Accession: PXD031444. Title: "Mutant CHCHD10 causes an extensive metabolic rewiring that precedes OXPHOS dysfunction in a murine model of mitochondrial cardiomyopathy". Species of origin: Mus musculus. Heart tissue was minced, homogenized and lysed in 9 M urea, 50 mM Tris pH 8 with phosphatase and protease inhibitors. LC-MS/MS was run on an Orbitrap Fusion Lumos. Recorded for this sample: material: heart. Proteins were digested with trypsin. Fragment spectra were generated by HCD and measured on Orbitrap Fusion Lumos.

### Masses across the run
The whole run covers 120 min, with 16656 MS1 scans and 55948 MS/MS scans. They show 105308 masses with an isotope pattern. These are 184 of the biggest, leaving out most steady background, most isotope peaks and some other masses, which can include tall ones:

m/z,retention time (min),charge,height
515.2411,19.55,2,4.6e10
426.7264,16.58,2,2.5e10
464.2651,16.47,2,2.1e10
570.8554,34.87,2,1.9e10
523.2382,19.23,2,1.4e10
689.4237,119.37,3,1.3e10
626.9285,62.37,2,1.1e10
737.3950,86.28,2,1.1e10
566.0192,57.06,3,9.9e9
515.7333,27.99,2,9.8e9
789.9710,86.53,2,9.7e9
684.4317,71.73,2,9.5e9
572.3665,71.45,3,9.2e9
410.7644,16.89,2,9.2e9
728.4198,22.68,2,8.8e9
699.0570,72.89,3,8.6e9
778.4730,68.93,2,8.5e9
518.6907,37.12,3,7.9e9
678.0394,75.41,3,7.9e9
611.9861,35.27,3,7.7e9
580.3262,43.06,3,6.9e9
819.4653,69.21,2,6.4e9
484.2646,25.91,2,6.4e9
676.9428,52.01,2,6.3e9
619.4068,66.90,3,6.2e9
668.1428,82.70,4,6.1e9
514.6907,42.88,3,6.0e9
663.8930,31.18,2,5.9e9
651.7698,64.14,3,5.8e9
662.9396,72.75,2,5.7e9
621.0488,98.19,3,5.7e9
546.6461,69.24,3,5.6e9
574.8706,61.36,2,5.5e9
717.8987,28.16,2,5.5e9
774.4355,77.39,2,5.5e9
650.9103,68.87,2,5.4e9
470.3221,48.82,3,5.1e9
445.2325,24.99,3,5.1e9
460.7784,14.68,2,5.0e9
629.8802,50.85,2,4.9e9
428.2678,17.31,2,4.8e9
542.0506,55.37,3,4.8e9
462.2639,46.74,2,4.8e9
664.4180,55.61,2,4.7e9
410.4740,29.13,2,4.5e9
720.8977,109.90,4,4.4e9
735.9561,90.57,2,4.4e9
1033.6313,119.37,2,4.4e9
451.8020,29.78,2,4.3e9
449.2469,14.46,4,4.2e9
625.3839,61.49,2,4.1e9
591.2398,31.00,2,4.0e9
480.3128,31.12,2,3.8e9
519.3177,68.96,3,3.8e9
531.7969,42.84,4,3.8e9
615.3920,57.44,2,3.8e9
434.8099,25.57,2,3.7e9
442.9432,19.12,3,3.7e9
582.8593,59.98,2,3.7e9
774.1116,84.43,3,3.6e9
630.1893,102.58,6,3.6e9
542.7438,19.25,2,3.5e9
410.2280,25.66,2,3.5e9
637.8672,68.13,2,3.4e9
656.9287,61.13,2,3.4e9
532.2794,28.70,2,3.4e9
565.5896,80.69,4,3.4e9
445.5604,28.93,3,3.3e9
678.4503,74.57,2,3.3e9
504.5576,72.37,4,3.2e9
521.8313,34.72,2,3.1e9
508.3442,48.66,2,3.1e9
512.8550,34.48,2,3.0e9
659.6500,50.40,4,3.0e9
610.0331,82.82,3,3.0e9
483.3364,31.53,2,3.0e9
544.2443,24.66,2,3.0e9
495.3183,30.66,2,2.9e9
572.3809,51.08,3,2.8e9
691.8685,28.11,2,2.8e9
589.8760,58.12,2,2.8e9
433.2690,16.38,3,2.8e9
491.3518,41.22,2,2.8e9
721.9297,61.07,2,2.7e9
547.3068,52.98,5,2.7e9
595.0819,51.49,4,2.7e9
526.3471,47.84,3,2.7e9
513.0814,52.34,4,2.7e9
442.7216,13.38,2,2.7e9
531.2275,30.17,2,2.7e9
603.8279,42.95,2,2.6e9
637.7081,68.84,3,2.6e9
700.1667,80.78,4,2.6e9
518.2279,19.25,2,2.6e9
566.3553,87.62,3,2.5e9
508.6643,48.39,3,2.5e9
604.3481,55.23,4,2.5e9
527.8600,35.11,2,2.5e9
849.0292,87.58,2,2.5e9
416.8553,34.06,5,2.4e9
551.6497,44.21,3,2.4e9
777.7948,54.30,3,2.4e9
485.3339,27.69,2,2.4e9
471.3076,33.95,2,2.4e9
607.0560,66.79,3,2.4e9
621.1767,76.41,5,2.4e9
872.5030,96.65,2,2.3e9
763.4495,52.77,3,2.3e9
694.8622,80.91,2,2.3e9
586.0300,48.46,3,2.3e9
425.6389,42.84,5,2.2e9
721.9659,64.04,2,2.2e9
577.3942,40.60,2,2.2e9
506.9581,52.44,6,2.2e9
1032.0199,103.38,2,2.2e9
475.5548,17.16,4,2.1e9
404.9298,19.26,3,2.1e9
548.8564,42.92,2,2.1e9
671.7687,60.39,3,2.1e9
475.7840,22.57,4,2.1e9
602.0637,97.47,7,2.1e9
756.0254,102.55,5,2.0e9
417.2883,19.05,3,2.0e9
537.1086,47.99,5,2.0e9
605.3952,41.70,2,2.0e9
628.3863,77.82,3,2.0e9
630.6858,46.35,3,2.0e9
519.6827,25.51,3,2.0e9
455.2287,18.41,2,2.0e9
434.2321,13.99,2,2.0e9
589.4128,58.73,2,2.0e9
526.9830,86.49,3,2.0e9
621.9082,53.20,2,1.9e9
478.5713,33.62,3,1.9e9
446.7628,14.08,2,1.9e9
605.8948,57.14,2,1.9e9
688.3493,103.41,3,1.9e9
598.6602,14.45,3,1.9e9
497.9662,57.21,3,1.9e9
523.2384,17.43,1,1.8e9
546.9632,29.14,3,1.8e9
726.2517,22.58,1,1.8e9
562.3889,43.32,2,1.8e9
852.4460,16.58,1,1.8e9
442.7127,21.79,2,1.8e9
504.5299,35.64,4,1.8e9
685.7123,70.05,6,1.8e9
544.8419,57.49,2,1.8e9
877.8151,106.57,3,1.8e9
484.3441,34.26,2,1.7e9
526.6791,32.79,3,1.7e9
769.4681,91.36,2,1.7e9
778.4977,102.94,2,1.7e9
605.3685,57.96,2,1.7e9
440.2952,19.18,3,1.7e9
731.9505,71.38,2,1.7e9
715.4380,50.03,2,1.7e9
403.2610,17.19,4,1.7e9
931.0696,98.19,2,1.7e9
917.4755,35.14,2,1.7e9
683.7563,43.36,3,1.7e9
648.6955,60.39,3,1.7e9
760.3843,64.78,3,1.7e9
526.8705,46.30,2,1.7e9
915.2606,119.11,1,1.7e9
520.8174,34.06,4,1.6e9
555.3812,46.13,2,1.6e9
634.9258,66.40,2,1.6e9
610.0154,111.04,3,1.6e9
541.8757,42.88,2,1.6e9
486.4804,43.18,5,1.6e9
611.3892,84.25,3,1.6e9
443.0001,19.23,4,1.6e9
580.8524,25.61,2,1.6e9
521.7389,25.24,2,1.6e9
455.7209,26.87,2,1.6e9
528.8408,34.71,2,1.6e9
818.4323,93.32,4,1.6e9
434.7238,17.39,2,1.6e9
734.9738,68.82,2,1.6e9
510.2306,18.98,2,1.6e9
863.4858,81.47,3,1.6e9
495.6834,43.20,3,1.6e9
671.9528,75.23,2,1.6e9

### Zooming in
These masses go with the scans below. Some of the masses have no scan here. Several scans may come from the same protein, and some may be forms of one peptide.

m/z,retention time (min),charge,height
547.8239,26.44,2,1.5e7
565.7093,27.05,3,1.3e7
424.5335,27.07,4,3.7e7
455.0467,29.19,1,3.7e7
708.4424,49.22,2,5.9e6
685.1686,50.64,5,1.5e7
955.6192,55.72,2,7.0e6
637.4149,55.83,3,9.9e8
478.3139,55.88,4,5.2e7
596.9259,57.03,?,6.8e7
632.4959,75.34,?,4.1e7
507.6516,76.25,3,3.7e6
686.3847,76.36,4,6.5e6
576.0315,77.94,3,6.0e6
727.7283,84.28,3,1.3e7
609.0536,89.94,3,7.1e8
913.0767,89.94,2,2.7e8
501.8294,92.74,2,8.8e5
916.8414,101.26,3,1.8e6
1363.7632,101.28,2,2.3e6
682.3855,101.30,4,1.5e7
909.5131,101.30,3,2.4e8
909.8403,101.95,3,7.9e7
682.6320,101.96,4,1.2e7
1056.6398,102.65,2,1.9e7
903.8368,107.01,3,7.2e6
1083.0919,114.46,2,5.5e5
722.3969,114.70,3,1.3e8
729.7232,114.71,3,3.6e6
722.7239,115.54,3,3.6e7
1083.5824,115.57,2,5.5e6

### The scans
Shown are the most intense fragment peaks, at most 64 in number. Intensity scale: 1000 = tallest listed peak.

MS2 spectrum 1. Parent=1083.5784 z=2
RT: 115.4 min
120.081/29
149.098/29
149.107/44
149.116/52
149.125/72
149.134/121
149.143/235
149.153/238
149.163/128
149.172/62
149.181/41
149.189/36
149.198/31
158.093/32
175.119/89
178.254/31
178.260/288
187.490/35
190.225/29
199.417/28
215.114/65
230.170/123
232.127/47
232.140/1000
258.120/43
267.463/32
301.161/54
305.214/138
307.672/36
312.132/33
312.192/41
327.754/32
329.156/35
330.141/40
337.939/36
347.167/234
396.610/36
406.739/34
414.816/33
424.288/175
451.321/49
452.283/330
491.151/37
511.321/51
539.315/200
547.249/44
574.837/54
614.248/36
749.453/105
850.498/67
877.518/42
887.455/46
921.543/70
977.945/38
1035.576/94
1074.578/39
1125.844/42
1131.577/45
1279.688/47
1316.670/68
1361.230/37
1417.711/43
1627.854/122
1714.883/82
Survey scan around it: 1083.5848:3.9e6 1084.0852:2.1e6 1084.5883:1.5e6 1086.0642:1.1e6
Annotation:
y1	175.119
y2	232.140
y3	347.167
y5	547.249
y8	887.455
y10	1131.577
y12	1316.670
y13	1417.711
y15	1627.854
y16	1714.883
b1	452.283
b2	539.315
b4	749.453
b5	850.498
b6	921.543
b7	1035.576
b9	1279.688
y1-NH3	158.093
y2-NH3	215.114
y3-H2O	329.156
y3-NH3	330.141
a1	424.288
a2	511.321
p-H2O 2+	1074.578
internal-PLT	312.192
Imm-F	120.081
intact tag	305.214
What it could be:
1. [TMTpro]-FSPLTANLMNLLAEN[Deamidated]GR, probability 99%
From: ATP synthase peripheral stalk subunit OSCP, mitochondrial (Atp5po, Q9DB20)

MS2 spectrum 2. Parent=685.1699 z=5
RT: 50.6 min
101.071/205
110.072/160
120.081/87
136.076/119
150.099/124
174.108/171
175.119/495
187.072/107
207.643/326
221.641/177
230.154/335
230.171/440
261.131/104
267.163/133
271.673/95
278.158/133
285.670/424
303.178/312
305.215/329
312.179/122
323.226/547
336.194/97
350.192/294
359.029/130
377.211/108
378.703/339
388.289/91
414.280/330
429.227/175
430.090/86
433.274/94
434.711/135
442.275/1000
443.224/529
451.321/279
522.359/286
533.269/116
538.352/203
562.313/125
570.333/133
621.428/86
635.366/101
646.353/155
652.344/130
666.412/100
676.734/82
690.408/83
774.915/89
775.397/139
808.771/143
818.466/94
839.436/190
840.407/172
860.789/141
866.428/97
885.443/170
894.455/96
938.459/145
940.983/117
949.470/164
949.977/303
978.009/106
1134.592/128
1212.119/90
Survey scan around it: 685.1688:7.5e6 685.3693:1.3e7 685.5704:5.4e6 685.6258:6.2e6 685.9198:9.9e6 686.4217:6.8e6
Annotation:
y1	175.119
y2	303.178
y4	533.269
y5	646.353
y6	775.397
y7	938.459
y14 3+	808.771
b1	442.275
b1 2+	221.641
b2	570.333
b2 2+	285.670
b3 2+	350.192
b4 2+	378.703
b5	885.443
b5 2+	443.224
b5-NH3 2+	434.711
a1	414.280
internal-EG	187.072
Imm-Q	101.071
Imm-H	110.072
Imm-F	120.081
Imm-Y	136.076
intact tag	305.215
What it could be:
1. [TMTpro]-HQEGEIFDTEK[TMTpro]EK[TMTpro]YEITEQR, probability 99%
From: Large ribosomal subunit protein eL6 (Rpl6, P47911)

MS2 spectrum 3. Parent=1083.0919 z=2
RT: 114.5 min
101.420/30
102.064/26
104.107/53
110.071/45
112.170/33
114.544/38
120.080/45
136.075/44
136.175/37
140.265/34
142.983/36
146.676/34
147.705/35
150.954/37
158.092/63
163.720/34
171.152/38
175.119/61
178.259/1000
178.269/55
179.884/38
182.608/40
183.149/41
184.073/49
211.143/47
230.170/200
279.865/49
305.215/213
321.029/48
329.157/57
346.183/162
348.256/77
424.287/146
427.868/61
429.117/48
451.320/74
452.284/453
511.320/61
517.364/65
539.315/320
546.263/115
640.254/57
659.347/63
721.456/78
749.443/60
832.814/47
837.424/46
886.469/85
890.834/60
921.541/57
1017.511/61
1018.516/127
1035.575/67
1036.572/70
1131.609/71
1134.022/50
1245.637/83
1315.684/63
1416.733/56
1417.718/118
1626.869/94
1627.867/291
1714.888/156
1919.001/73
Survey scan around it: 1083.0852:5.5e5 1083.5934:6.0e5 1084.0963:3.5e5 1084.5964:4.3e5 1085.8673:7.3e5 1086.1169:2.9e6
Relative to scan 1, this peptide measures about 0.97 Da lighter. Shared peaks include scan 1's b1, b2, b4, b6, b7 and y1. Shifted by that mass: that scan's y5 to 546.263, y8 to 886.469, y12 to 1315.684, y13 to 1416.733, y15 to 1626.869.
Annotation:
y1	175.119
y3	346.183
y5	546.263
y6	659.347
y8	886.469
y9	1017.511
y12	1315.684
y13	1416.733
y15	1626.869
b1	452.284
b2	539.315
b4	749.443
b6	921.541
b7	1035.575
y1-NH3	158.092
y3-NH3	329.157
a1	424.287
a2	511.320
a4	721.456
Imm-F	120.080
intact tag	305.215
b7 iso1	1036.572
What it could be:
1. [TMTpro]-FSPLTANLMNLLAENGR, probability 99%
From: ATP synthase peripheral stalk subunit OSCP, mitochondrial (Atp5po, Q9DB20)

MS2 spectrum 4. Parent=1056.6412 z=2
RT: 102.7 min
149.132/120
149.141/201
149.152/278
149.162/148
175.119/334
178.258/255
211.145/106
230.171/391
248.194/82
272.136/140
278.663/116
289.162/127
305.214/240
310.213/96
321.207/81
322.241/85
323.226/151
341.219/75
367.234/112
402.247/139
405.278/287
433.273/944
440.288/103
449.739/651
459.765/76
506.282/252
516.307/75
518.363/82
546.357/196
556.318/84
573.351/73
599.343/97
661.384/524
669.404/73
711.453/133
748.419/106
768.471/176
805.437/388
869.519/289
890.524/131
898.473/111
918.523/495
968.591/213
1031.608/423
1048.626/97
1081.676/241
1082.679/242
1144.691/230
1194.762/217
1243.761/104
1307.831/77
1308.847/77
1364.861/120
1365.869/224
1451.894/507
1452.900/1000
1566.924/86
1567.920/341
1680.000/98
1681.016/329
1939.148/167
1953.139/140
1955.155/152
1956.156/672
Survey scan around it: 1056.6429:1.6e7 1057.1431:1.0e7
Annotation:
y1	175.119
y2	289.162
y3	402.247
y6	711.453
y7	768.471
y8	869.519
y9	968.591
y10	1081.676
y11	1194.762
y12	1307.831
y13	1364.861
y14	1451.894
y15	1566.924
y16	1680.000
b1	433.273
b2	546.357
b3	661.384
b4	748.419
b5	805.437
b6	918.523
b7	1031.608
b8	1144.691
b9	1243.761
y2-NH3	272.136
a1	405.278
a2	518.363
a6	890.524
internal-PL	211.145
internal-PLV	310.213
internal-GPLV	367.234
internal-LVIN	440.288
intact tag	305.214
y10 iso1	1082.679
What it could be:
1. [TMTpro]-QLDSGLLLVTGPLVINR, probability 99%
From: Large ribosomal subunit protein eL6 (Rpl6, P47911)

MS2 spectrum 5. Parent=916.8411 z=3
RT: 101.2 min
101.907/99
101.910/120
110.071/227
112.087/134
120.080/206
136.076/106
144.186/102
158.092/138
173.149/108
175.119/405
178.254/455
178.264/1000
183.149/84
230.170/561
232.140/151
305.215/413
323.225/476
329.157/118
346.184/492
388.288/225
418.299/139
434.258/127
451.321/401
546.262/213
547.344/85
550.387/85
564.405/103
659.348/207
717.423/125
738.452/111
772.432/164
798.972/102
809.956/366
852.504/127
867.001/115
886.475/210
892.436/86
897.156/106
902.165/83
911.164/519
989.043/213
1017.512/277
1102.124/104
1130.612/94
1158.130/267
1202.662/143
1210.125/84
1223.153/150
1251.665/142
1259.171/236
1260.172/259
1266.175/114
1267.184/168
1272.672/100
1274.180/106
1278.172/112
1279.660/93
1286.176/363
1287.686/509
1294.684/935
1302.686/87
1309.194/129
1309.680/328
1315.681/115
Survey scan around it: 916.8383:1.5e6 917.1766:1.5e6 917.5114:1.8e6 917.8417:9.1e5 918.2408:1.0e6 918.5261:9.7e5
Annotation: no assignments
What it could be: none found

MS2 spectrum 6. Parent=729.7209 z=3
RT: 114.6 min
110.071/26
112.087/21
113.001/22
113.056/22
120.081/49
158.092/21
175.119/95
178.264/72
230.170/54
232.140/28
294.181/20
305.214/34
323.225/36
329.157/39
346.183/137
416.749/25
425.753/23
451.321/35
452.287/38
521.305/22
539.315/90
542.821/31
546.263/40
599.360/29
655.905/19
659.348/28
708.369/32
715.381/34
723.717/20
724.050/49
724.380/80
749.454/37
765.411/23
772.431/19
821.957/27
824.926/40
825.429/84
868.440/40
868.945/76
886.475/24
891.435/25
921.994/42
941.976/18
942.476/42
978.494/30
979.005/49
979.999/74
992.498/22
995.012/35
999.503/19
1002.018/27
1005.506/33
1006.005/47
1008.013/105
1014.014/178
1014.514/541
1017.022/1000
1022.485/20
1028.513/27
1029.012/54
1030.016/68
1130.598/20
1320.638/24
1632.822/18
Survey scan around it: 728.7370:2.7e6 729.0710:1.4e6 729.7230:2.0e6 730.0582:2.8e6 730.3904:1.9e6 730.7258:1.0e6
Annotation: no assignments
What it could be: unassigned

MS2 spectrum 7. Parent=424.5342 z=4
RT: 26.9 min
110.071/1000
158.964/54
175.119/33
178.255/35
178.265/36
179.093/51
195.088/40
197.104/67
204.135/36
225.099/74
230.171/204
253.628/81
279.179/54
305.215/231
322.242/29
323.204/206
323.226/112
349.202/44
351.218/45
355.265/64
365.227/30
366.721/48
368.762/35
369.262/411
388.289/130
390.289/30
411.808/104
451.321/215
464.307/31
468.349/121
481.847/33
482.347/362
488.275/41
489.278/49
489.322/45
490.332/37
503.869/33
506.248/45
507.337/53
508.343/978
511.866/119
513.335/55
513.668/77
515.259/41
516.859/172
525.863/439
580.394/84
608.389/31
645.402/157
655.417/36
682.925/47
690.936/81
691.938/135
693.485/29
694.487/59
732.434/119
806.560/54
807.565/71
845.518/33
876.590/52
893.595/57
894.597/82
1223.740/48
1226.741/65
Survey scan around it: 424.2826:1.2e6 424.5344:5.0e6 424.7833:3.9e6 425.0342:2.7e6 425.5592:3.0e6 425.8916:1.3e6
Annotation:
y1	451.321
y2	508.343
y3	645.402
y3 2+	323.204
y4	732.434
y4 2+	366.721
y5	845.518
b1 2+	369.262
b3 2+	482.347
b4 2+	525.863
y2-H2O	490.332
b4-H2O 2+	516.859
internal-HG	195.088
internal-SH-CO	197.104
internal-SH	225.099
Imm-H	110.071
intact tag	305.215
What it could be:
1. [TMTpro]-K[TMTpro]LLSHGK[TMTpro], probability 99%
From: Large ribosomal subunit protein eL6 (Rpl6, P47911)

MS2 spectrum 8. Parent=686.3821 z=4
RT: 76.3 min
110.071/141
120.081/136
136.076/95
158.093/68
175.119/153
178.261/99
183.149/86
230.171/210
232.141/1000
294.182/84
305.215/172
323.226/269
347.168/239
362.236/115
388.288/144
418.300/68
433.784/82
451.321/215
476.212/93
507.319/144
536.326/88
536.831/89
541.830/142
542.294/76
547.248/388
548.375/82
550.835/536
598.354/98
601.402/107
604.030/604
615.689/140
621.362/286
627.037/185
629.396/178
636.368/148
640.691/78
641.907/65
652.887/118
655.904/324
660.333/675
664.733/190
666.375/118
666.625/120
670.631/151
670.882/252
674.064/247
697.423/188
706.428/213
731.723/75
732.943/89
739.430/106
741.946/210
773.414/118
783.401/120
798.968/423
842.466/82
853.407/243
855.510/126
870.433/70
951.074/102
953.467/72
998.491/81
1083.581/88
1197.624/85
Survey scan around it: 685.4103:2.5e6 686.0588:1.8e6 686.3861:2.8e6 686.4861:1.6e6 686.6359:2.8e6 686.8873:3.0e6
Annotation:
y1	175.119
y2	232.141
y14 2+	773.414
b2 2+	433.784
b3 2+	507.319
b4 2+	550.835
b6 2+	655.904
b7 2+	706.428
b8 2+	741.946
b9 2+	798.968
b10 2+	855.510
y1-NH3	158.093
b4-H2O 2+	541.830
b7-H2O 2+	697.423
b8-H2O 2+	732.943
Imm-F	120.081
intact tag	305.215
What it could be:
1. [TMTpro]-EK[TMTpro]FSPLTANLM[Oxidation]NLLAENGR, probability 99%
From: ATP synthase peripheral stalk subunit OSCP, mitochondrial (Atp5po, Q9DB20)

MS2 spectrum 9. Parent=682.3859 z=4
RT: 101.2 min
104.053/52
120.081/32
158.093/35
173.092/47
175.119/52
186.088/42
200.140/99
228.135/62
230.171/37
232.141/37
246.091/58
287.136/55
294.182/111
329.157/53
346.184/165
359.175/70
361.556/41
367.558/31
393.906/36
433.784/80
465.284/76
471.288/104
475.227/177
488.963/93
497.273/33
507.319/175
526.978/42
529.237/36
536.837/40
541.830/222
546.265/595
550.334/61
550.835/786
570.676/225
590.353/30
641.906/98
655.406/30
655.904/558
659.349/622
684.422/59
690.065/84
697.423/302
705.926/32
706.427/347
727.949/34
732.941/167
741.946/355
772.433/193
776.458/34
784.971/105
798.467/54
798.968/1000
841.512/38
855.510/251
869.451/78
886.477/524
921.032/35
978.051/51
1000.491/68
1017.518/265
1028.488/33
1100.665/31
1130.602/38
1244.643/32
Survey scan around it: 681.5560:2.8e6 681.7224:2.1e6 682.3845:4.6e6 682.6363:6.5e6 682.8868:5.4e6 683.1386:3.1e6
Relative to scan 8, this peptide measures about 15.98 Da lighter. Shared peaks include scan 8's b4 2+, b6 2+, b7 2+, b8 2+, b9 2+, b10 2+, y1 and y2.
Annotation:
y1	175.119
y2	232.141
y3	346.184
y4	475.227
y5	546.265
y6	659.349
y7	772.433
y8	886.477
y9	1017.518
y10	1130.602
y11	1244.643
b2 2+	433.784
b3 2+	507.319
b4	1100.665
b4 2+	550.835
b6 2+	655.904
b7 2+	706.427
b8 2+	741.946
b9 2+	798.968
b10 2+	855.510
b11 2+	921.032
b12 2+	978.051
y1-NH3	158.093
y3-NH3	329.157
y5-NH3	529.237
y8-NH3	869.451
y9-NH3	1000.491
b4-H2O 2+	541.830
b5-H2O 2+	590.353
b7-H2O 2+	697.423
b8-H2O 2+	732.941
internal-TA	173.092
internal-AN	186.088
internal-NL-CO	200.140
internal-NL	228.135
internal-MN	246.091
internal-TAN	287.136
internal-NLM	359.175
internal-PLTAN	497.273
Imm-M	104.053
Imm-F	120.081
What it could be:
1. [TMTpro]-EK[TMTpro]FSPLTANLMNLLAENGR, probability 99%
From: ATP synthase peripheral stalk subunit OSCP, mitochondrial (Atp5po, Q9DB20)

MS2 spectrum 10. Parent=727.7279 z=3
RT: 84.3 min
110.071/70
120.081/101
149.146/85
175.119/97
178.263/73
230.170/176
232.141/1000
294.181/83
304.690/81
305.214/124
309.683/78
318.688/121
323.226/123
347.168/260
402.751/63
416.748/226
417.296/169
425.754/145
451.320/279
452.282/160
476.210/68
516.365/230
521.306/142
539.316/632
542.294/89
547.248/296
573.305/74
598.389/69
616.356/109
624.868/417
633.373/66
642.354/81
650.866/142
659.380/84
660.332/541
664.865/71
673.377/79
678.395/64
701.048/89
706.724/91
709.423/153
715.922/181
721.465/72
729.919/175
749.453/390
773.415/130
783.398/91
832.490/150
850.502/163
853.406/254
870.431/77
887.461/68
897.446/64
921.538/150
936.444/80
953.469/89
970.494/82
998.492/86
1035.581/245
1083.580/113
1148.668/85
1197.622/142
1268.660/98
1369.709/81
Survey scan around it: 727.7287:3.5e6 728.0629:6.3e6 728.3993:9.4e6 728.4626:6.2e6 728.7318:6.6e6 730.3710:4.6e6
Relative to scan 3, the neutral mass is about 15.99 Da heavier. The peaks in common include scan 3's b1, b2, b4, b6, b7 and y1.
Annotation:
y1	175.119
y2	232.141
b1	452.282
b2	539.316
b4	749.453
b5	850.502
b6	921.538
b7	1035.581
b8	1148.668
b2-H2O	521.306
b5-H2O	832.490
Imm-F	120.081
intact tag	305.214
What it could be:
1. [TMTpro]-FSPLTANLM[Oxidation]NLLAENGR, probability 99%
From: ATP synthase peripheral stalk subunit OSCP, mitochondrial (Atp5po, Q9DB20)

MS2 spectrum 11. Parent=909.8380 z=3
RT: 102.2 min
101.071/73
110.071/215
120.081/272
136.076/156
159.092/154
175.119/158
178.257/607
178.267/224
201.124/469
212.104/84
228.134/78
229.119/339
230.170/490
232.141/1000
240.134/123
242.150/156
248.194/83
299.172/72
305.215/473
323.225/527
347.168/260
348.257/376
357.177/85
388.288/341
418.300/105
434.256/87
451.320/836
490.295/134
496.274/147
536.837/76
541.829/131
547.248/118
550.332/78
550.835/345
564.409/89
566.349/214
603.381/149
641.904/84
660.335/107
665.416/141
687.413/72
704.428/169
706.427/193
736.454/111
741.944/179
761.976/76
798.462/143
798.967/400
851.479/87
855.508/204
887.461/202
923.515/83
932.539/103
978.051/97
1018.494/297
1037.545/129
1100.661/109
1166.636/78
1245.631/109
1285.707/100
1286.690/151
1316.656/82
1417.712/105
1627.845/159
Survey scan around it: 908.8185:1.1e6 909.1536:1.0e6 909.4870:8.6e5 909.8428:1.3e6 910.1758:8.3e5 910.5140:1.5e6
Relative to scan 9, this peptide measures about 0.98 Da heavier. Shared peaks include that scan's b4 2+, b7 2+, b8 2+, b9 2+, b10 2+, b12 2+, y1 and y2. Moved by the same mass: that scan's y3 to 347.168, y5 to 547.248, y6 to 660.335, y8 to 887.461, y9 to 1018.494.
Annotation:
y1	175.119
y2	232.141
y3	347.168
y5	547.248
y6	660.335
y8	887.461
y9	1018.494
y11	1245.631
y12	1316.656
y13	1417.712
y15	1627.845
b1	434.256
b4	1100.661
b4 2+	550.835
b7 2+	706.427
b8 2+	741.944
b9 2+	798.967
b10 2+	855.508
b12 2+	978.051
b4-H2O 2+	541.829
internal-ANL	299.172
Imm-F	120.081
intact tag	305.215
What it could be:
1. [TMTpro]-EK[TMTpro]FSPLTANLMNLLAEN[Deamidated]GR, probability 99%
From: ATP synthase peripheral stalk subunit OSCP, mitochondrial (Atp5po, Q9DB20)

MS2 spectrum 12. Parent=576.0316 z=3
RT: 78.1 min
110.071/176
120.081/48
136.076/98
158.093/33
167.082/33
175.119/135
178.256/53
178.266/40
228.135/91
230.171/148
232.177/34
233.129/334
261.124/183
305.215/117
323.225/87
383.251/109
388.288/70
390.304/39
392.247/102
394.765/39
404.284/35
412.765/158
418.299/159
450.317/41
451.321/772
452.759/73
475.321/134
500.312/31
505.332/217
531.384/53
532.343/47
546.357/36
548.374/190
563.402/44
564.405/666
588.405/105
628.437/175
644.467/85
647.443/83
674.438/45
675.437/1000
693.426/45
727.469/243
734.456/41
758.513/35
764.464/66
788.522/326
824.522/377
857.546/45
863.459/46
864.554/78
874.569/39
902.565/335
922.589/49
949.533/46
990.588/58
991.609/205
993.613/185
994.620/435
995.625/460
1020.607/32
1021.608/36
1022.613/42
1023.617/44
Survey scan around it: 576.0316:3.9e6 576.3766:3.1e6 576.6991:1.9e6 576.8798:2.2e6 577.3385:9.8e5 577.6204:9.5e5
Annotation:
y1	451.321
y2	564.405
y3	727.469
y4	824.522
y4 2+	412.765
b1	392.247
b2	505.332
b4	675.437
b5	788.522
b6	902.565
a3	548.374
a4	647.443
a6	874.569
internal-LN	228.135
internal-PY-CO	233.129
internal-PY	261.124
Imm-Y	136.076
intact tag	305.215
What it could be:
1. [TMTpro]-SLAVLNPYIK[TMTpro], probability 99%
From: ATP synthase peripheral stalk subunit OSCP, mitochondrial (Atp5po, Q9DB20)

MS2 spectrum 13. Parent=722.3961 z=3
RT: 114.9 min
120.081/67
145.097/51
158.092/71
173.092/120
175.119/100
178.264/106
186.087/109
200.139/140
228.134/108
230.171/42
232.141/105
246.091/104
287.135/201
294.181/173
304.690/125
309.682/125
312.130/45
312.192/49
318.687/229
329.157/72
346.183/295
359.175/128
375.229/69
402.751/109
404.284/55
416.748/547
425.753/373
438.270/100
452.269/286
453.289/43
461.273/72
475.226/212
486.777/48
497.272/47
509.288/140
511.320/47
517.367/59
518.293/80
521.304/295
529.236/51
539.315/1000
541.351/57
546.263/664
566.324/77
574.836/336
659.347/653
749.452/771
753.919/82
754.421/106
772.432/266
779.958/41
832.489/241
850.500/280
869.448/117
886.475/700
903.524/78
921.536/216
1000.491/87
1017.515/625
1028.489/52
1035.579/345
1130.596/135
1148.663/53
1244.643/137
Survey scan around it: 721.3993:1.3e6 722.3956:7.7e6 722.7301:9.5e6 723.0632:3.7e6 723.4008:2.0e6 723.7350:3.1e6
Same neutral mass as scan 3, in a different charge state and at about the same time. Shared peaks include that scan's b6, b7, y1, y3, y5, y6, y8 and y9.
Annotation:
y1	175.119
y2	232.141
y3	346.183
y4	475.226
y5	546.263
y6	659.347
y7	772.432
y8	886.475
y9	1017.515
y10	1130.596
y11	1244.643
b2	539.315
b4	749.452
b5	850.500
b6	921.536
b7	1035.579
b8	1148.663
y1-NH3	158.092
y3-NH3	329.157
y5-NH3	529.236
y7-H2O	754.421
y8-NH3	869.448
y9-NH3	1000.491
b2-H2O	521.304
b5-H2O	832.489
b6-H2O	903.524
a2	511.320
internal-TA-CO	145.097
internal-TA	173.092
internal-AN	186.087
internal-NL-CO	200.139
internal-NL	228.134
internal-MN	246.091
internal-TAN	287.135
internal-PLT-H2O	294.181
internal-PLT	312.192
internal-NLM	359.175
internal-PLTAN	497.272
Imm-F	120.081
What it could be:
1. [TMTpro]-FSPLTANLMNLLAENGR, probability 99%
From: ATP synthase peripheral stalk subunit OSCP, mitochondrial (Atp5po, Q9DB20)

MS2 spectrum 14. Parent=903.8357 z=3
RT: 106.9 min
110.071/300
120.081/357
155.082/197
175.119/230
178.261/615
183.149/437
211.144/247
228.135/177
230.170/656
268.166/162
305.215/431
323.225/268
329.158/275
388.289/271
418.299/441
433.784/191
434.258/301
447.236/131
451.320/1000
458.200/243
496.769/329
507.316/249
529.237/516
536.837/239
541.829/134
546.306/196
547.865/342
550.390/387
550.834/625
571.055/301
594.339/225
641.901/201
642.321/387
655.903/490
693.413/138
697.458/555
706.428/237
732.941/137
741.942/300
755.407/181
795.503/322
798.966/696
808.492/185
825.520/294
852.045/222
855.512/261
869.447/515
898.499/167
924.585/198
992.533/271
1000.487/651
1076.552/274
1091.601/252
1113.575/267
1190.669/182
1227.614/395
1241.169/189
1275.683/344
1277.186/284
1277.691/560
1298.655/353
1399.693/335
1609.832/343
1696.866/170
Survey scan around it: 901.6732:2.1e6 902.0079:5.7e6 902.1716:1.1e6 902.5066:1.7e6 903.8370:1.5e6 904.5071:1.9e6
Relative to scan 9, the neutral mass is about 17.03 Da lighter. The peaks in common include that scan's b3 2+, b4 2+, b6 2+, b7 2+, b8 2+, b9 2+, b10 2+ and y1. Shifted by that mass: that scan's y3 to 329.158, y4 to 458.200, y5 to 529.237, y6 to 642.321, y7 to 755.407.
Annotation:
y1	175.119
y3	329.158
y4	458.200
y5	529.237
y6	642.321
y7	755.407
y8	869.447
y9	1000.487
y10	1113.575
y11	1227.614
y12	1298.655
y13	1399.693
y15	1609.832
y16	1696.866
b1	434.258
b2 2+	433.784
b3 2+	507.316
b4 2+	550.834
b6 2+	655.903
b7 2+	706.428
b8 2+	741.942
b9 2+	798.966
b10 2+	855.512
b4-H2O 2+	541.829
b8-H2O 2+	732.941
internal-PL-CO	183.149
internal-PL	211.144
internal-NL	228.135
Imm-F	120.081
intact tag	305.215
What it could be:
1. [TMTpro]-EK[TMTpro]FSPLTANLMNLLAEN[Ammonia-loss]GR, probability 70%
2. other, probability 30%
From: ATP synthase peripheral stalk subunit OSCP, mitochondrial (Atp5po, Q9DB20), if the peptide is right

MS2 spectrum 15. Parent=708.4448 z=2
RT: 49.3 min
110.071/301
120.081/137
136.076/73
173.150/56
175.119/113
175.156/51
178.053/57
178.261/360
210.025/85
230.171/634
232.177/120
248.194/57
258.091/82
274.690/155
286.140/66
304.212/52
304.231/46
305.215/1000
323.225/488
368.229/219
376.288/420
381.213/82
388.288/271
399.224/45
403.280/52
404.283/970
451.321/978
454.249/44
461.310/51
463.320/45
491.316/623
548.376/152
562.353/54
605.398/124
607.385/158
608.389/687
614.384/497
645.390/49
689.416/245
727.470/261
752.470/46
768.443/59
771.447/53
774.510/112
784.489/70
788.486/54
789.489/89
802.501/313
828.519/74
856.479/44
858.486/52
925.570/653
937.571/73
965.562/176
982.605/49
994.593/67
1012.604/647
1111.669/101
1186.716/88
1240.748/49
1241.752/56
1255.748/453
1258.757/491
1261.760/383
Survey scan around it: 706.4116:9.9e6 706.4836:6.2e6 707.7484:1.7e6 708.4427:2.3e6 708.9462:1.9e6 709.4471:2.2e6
Annotation:
y1	451.321
y2	614.384
y3	727.470
y4	828.519
y5	925.570
y6	1012.604
b1	404.283
b2	491.316
b4	689.416
b5	802.501
b6	965.562
y6-H2O	994.593
b5-H2O	784.489
a1	376.288
a2	463.320
a5	774.510
a6	937.571
internal-SPT	286.140
internal-SPTL	399.224
Imm-Y	136.076
intact tag	305.215
What it could be:
1. [TMTpro]-VSPTLYK[TMTpro], probability 99%
From: Cullin-4A (Cul4a, Q3TCH7)

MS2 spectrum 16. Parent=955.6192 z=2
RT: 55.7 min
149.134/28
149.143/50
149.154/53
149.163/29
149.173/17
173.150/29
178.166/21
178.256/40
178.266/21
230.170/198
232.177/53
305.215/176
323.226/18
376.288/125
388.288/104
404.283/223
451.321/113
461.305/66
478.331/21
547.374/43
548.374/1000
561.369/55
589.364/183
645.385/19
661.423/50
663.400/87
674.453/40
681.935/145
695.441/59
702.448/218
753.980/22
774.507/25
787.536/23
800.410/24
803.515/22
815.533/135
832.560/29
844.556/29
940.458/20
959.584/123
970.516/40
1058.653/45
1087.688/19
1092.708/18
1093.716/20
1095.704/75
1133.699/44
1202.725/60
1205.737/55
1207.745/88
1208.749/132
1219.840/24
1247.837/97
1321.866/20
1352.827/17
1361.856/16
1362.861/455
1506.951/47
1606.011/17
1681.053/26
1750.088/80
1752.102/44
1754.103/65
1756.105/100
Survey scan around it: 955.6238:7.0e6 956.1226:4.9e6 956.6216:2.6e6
Annotation:
y1	451.321
y2	548.374
y3	663.400
y4	1095.704
y6	1321.866
y8	1506.951
y8 2+	753.980
b1	404.283
b2	461.305
b3	589.364
b4	702.448
b5	815.533
b6	1247.837
b7	1362.861
b7 2+	681.935
y3-H2O	645.385
a1	376.288
a3	561.369
a4	674.453
a5	787.536
a6	1219.840
internal-LK[TMTpro]D	661.423
internal-LLK[TMTpro]D	774.507
intact tag	305.215
What it could be:
1. [TMTpro]-VGQLLK[TMTpro]DPK[TMTpro], probability 99%
From: ATP synthase peripheral stalk subunit OSCP, mitochondrial (Atp5po, Q9DB20)

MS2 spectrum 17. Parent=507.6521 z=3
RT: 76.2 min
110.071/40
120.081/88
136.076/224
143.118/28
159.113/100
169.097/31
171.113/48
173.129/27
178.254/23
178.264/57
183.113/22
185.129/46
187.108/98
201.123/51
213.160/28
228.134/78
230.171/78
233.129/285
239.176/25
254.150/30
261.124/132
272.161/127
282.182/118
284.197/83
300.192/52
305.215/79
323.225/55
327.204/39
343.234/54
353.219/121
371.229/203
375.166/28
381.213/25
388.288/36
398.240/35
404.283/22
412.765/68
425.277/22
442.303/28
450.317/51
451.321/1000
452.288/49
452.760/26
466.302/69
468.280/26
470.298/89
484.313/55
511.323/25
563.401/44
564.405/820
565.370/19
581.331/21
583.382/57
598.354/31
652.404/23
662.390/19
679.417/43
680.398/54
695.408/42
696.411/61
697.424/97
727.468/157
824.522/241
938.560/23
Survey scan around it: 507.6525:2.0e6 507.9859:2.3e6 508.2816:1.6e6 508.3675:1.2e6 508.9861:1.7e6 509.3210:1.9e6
Against scan 12, this peptide measures about 205.14 Da lighter. The peaks in common include that scan's y1, y2, y3, y4 and y4 2+. Shifted by that mass: scan 12's b1 to 187.108 (b2 here), b2 to 300.192 (b3 here), b4 to 470.298 (b5 here), b5 to 583.382 (b6 here), b6 to 697.424 (b7 here).
Annotation:
y1	451.321
y2	564.405
y3	727.468
y4	824.522
y4 2+	412.765
y5	938.560
b2	187.108
b3	300.192
b4	371.229
b5	470.298
b6	583.382
b7	697.424
b2-H2O	169.097
b3-H2O	282.182
b4-H2O	353.219
b5-H2O	452.288
b6-H2O	565.370
b7-H2O	679.417
b7-NH3	680.398
a2	159.113
a4	343.234
a5	442.303
internal-AV-CO	143.118
internal-AV	171.113
internal-SL-CO	173.129
internal-SL-H2O	183.113
internal-LA	185.129
internal-SL	201.123
internal-VL	213.160
internal-LN	228.134
internal-PY-CO	233.129
internal-SLA-H2O	254.150
internal-PY	261.124
internal-SLA	272.161
internal-LAV	284.197
internal-VLN	327.204
internal-NPY	375.166
internal-AVLN	398.240
Imm-Y	136.076
intact tag	305.215
What it could be:
1. VSLAVLNPYIK[TMTpro], probability 99%
From: ATP synthase peripheral stalk subunit OSCP, mitochondrial (Atp5po, Q9DB20)

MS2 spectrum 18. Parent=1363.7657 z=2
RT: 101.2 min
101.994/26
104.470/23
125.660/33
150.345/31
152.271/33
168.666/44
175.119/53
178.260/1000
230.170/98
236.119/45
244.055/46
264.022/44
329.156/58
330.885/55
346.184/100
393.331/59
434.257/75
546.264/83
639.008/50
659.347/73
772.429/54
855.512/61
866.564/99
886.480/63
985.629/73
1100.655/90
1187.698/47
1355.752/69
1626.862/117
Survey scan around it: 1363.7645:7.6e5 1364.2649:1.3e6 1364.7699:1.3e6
Same neutral mass as scan 9, in a different charge state and at about the same time. The peaks in common include scan 9's b4, b10 2+, y1, y3, y5, y6, y7 and y8.
Annotation:
y1	175.119
y3	346.184
y5	546.264
y6	659.347
y7	772.429
y8	886.480
y15	1626.862
b1	434.257
b2	866.564
b4	1100.655
b10 2+	855.512
y3-NH3	329.156
a3	985.629
What it could be:
1. [TMTpro]-EK[TMTpro]FSPLTANLMNLLAENGR, probability 99%
From: ATP synthase peripheral stalk subunit OSCP, mitochondrial (Atp5po, Q9DB20)

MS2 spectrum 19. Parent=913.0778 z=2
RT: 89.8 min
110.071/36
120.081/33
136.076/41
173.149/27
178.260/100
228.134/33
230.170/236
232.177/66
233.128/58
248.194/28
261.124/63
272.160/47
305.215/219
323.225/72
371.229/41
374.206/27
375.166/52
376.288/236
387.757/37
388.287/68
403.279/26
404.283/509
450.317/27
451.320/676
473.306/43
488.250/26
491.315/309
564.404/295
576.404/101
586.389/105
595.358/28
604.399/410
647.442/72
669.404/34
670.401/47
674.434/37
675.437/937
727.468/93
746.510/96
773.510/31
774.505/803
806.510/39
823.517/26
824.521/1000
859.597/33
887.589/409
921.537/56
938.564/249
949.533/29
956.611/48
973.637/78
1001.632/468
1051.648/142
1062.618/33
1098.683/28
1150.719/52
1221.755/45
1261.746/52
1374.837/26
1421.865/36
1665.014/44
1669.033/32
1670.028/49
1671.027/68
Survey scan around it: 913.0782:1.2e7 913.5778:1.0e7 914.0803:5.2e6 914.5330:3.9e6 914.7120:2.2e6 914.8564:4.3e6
Against scan 17, the neutral mass is about 304.21 Da heavier. Shared peaks include scan 17's y1, y2, y3, y4 and y5. Moved by the same mass: scan 17's b2 to 491.315, b3 to 604.399, b4 to 675.437, b5 to 774.505, b6 to 887.589.
Annotation:
y1	451.320
y2	564.404
y3	727.468
y4	824.521
y5	938.564
y6	1051.648
y7	1150.719
y8	1221.755
y10	1421.865
b1	404.283
b2	491.315
b3	604.399
b4	675.437
b5	774.505
b6	887.589
b7	1001.632
b8	1098.683
b9	1261.746
b10	1374.837
y4-H2O	806.510
y5-NH3	921.537
b2-H2O	473.306
b3-H2O	586.389
a1	376.288
a3	576.404
a4	647.442
a5	746.510
a6	859.597
a7	973.637
internal-LN	228.134
internal-PY-CO	233.128
internal-PY	261.124
internal-SLA	272.160
internal-SLAV	371.229
internal-PYI	374.206
internal-NPY	375.166
internal-LNPY	488.250
Imm-Y	136.076
intact tag	305.215
What it could be:
1. [TMTpro]-VSLAVLNPYIK[TMTpro], probability 99%
From: ATP synthase peripheral stalk subunit OSCP, mitochondrial (Atp5po, Q9DB20)

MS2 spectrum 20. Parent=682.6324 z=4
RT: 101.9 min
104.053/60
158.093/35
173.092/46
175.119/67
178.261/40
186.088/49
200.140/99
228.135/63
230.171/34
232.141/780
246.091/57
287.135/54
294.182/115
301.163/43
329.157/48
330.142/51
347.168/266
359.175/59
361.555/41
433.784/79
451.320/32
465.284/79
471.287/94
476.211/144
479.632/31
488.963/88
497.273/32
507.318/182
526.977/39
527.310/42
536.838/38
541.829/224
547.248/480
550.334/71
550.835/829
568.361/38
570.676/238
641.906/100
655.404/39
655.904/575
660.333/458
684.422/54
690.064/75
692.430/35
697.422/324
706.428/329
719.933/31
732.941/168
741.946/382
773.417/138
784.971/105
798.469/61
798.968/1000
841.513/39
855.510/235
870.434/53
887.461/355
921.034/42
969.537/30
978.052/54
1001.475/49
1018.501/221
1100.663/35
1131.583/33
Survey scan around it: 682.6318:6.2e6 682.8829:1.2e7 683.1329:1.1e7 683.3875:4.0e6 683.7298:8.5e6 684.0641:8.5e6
The same neutral mass as scan 11, in a different charge state and at about the same time. Recurring here: that scan's b12 2+, y1, y2, y3, y5, y6, y8 and y9.
Annotation:
y1	175.119
y2	232.141
y3	347.168
y4	476.211
y5	547.248
y6	660.333
y7	773.417
y8	887.461
y9	1018.501
y10	1131.583
b2 2+	433.784
b3 2+	507.318
b4	1100.663
b4 2+	550.835
b6 2+	655.904
b7 2+	706.428
b8 2+	741.946
b9 2+	798.968
b10 2+	855.510
b11 2+	921.034
b12 2+	978.052
y1-NH3	158.093
y3-H2O	329.157
y3-NH3	330.142
y8-NH3	870.434
y9-NH3	1001.475
b4-H2O 2+	541.829
b7-H2O 2+	697.422
b8-H2O 2+	732.941
b12-NH3 2+	969.537
internal-TA	173.092
internal-AN	186.088
internal-NL-CO	200.140
internal-NL	228.135
internal-MN	246.091
internal-TAN	287.135
internal-NLM	359.175
internal-PLTAN	497.273
Imm-M	104.053
What it could be:
1. [TMTpro]-EK[TMTpro]FSPLTANLMNLLAEN[Deamidated]GR, probability 99%
From: ATP synthase peripheral stalk subunit OSCP, mitochondrial (Atp5po, Q9DB20)

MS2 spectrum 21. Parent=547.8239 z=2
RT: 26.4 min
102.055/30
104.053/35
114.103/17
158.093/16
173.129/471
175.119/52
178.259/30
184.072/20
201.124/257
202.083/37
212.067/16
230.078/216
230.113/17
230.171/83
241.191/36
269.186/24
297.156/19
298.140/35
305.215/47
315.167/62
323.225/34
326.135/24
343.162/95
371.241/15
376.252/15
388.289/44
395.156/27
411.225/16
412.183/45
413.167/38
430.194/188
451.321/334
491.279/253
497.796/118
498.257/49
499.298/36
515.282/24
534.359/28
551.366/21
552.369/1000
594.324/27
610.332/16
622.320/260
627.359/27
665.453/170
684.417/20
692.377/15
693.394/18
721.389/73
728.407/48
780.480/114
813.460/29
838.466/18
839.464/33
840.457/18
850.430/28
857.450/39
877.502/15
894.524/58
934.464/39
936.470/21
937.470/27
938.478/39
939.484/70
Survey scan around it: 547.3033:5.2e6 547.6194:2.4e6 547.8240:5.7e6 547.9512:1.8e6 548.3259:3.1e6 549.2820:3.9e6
Annotation:
y1	451.321
y2	552.369
y3	665.453
y4	780.480
y5	894.524
b2	201.124
b3	315.167
b4	430.194
y2-H2O	534.359
y5-NH3	877.502
b3-H2O	297.156
b3-NH3	298.140
b4-H2O	412.183
b4-NH3	413.167
a2	173.129
internal-ND-CO	202.083
internal-ND	230.078
internal-LND	343.162
intact tag	305.215
What it could be:
1. SLNDITK[TMTpro], probability 98%
From: ATP synthase peripheral stalk subunit OSCP, mitochondrial (Atp5po, Q9DB20)

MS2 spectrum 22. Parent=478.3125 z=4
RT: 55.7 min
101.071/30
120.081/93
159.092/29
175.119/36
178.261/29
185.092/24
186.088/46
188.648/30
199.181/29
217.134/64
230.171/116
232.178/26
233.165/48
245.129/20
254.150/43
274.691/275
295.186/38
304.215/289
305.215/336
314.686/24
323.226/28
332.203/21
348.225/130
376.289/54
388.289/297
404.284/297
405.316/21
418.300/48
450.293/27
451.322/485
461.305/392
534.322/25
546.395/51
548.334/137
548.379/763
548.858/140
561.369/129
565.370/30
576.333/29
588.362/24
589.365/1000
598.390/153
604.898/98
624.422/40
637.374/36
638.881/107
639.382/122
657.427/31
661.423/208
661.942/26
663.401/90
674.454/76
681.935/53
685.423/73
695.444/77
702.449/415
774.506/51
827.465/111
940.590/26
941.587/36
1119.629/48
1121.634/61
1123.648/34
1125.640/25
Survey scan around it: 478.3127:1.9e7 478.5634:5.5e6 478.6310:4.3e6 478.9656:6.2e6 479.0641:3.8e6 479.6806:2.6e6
The same neutral mass as scan 16, at another charge and at about the same time. Shared peaks include scan 16's b1, b2, b3, b4, b7 2+, y1, y2 and y3.
Annotation:
y1	451.322
y2	548.379
y2 2+	274.691
y3	663.401
y3 2+	332.203
y5 2+	604.898
b1	404.284
b2	461.305
b3	589.365
b4	702.449
b6 2+	624.422
b7 2+	681.935
b4-NH3	685.423
a1	376.289
a3	561.369
a4	674.454
internal-GQ	186.088
internal-LK[TMTpro]	546.395
internal-K[TMTpro]D	548.334
internal-LK[TMTpro]D	661.423
internal-LLK[TMTpro]D	774.506
Imm-Q	101.071
intact tag	305.215
What it could be:
1. [TMTpro]-VGQLLK[TMTpro]DPK[TMTpro], probability 99%
From: ATP synthase peripheral stalk subunit OSCP, mitochondrial (Atp5po, Q9DB20)

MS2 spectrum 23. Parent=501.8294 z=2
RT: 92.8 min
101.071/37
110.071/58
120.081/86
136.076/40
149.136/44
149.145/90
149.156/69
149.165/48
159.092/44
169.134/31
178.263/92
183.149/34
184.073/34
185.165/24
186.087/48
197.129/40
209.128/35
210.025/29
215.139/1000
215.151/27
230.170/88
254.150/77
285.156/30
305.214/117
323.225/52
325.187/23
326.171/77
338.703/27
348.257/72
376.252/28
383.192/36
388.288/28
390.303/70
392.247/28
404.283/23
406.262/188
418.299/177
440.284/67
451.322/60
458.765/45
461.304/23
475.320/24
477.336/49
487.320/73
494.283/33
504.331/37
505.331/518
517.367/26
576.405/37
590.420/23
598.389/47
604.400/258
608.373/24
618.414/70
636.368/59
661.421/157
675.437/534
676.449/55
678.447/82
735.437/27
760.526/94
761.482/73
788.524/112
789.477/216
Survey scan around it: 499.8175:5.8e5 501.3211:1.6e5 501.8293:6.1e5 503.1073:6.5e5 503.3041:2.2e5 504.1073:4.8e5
Annotation: no assignments
What it could be: no peptide assigned

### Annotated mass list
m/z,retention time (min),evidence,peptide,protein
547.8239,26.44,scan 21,SLNDITK[TMTpro],Atp5po
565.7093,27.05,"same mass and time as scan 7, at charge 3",[TMTpro]-K[TMTpro]LLSHGK[TMTpro],Rpl6
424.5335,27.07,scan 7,[TMTpro]-K[TMTpro]LLSHGK[TMTpro],Rpl6
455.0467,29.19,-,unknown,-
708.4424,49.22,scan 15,[TMTpro]-VSPTLYK[TMTpro],Cul4a
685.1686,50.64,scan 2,[TMTpro]-HQEGEIFDTEK[TMTpro]EK[TMTpro]YEITEQR,Rpl6
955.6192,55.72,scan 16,[TMTpro]-VGQLLK[TMTpro]DPK[TMTpro],Atp5po
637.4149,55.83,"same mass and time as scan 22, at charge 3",[TMTpro]-VGQLLK[TMTpro]DPK[TMTpro],Atp5po
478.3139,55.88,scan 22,[TMTpro]-VGQLLK[TMTpro]DPK[TMTpro],Atp5po
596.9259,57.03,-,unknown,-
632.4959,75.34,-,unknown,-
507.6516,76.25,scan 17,VSLAVLNPYIK[TMTpro],Atp5po
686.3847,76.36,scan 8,[TMTpro]-EK[TMTpro]FSPLTANLM[Oxidation]NLLAENGR,Atp5po
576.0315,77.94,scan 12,[TMTpro]-SLAVLNPYIK[TMTpro],Atp5po
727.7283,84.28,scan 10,[TMTpro]-FSPLTANLM[Oxidation]NLLAENGR,Atp5po
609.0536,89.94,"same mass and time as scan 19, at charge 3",[TMTpro]-VSLAVLNPYIK[TMTpro],Atp5po
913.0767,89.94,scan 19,[TMTpro]-VSLAVLNPYIK[TMTpro],Atp5po
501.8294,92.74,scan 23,unknown,-
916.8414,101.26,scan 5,unknown,-
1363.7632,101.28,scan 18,[TMTpro]-EK[TMTpro]FSPLTANLMNLLAENGR,Atp5po
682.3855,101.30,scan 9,[TMTpro]-EK[TMTpro]FSPLTANLMNLLAENGR,Atp5po
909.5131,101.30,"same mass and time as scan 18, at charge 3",[TMTpro]-EK[TMTpro]FSPLTANLMNLLAENGR,Atp5po
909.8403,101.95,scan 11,[TMTpro]-EK[TMTpro]FSPLTANLMNLLAEN[Deamidated]GR,Atp5po
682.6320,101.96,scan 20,[TMTpro]-EK[TMTpro]FSPLTANLMNLLAEN[Deamidated]GR,Atp5po
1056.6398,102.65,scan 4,[TMTpro]-QLDSGLLLVTGPLVINR,Rpl6
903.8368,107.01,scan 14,[TMTpro]-EK[TMTpro]FSPLTANLMNLLAEN[Ammonia-loss]GR (uncertain),"Atp5po, if the peptide is right"
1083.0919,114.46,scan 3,[TMTpro]-FSPLTANLMNLLAENGR,Atp5po
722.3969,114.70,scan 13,[TMTpro]-FSPLTANLMNLLAENGR,Atp5po
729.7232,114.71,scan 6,unknown,-
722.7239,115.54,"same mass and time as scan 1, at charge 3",[TMTpro]-FSPLTANLMNLLAEN[Deamidated]GR,Atp5po
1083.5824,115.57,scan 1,[TMTpro]-FSPLTANLMNLLAEN[Deamidated]GR,Atp5po

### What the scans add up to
- Scans 1, 3, 8, 9, 10, 11, 12, 13, 16, 17, 18, 19, 20, 21 and 22: 6 peptides of ATP synthase peripheral stalk subunit OSCP, mitochondrial (Atp5po, Q9DB20). These scans cover residues 65-84, 91-97 and 99-117 of its 213 residues. Scan 14 may belong here too.
- Scans 2, 4 and 7: 3 peptides of Large ribosomal subunit protein eL6 (Rpl6, P47911). These scans cover residues 132-138, 175-191 and 235-254 of its 296 residues.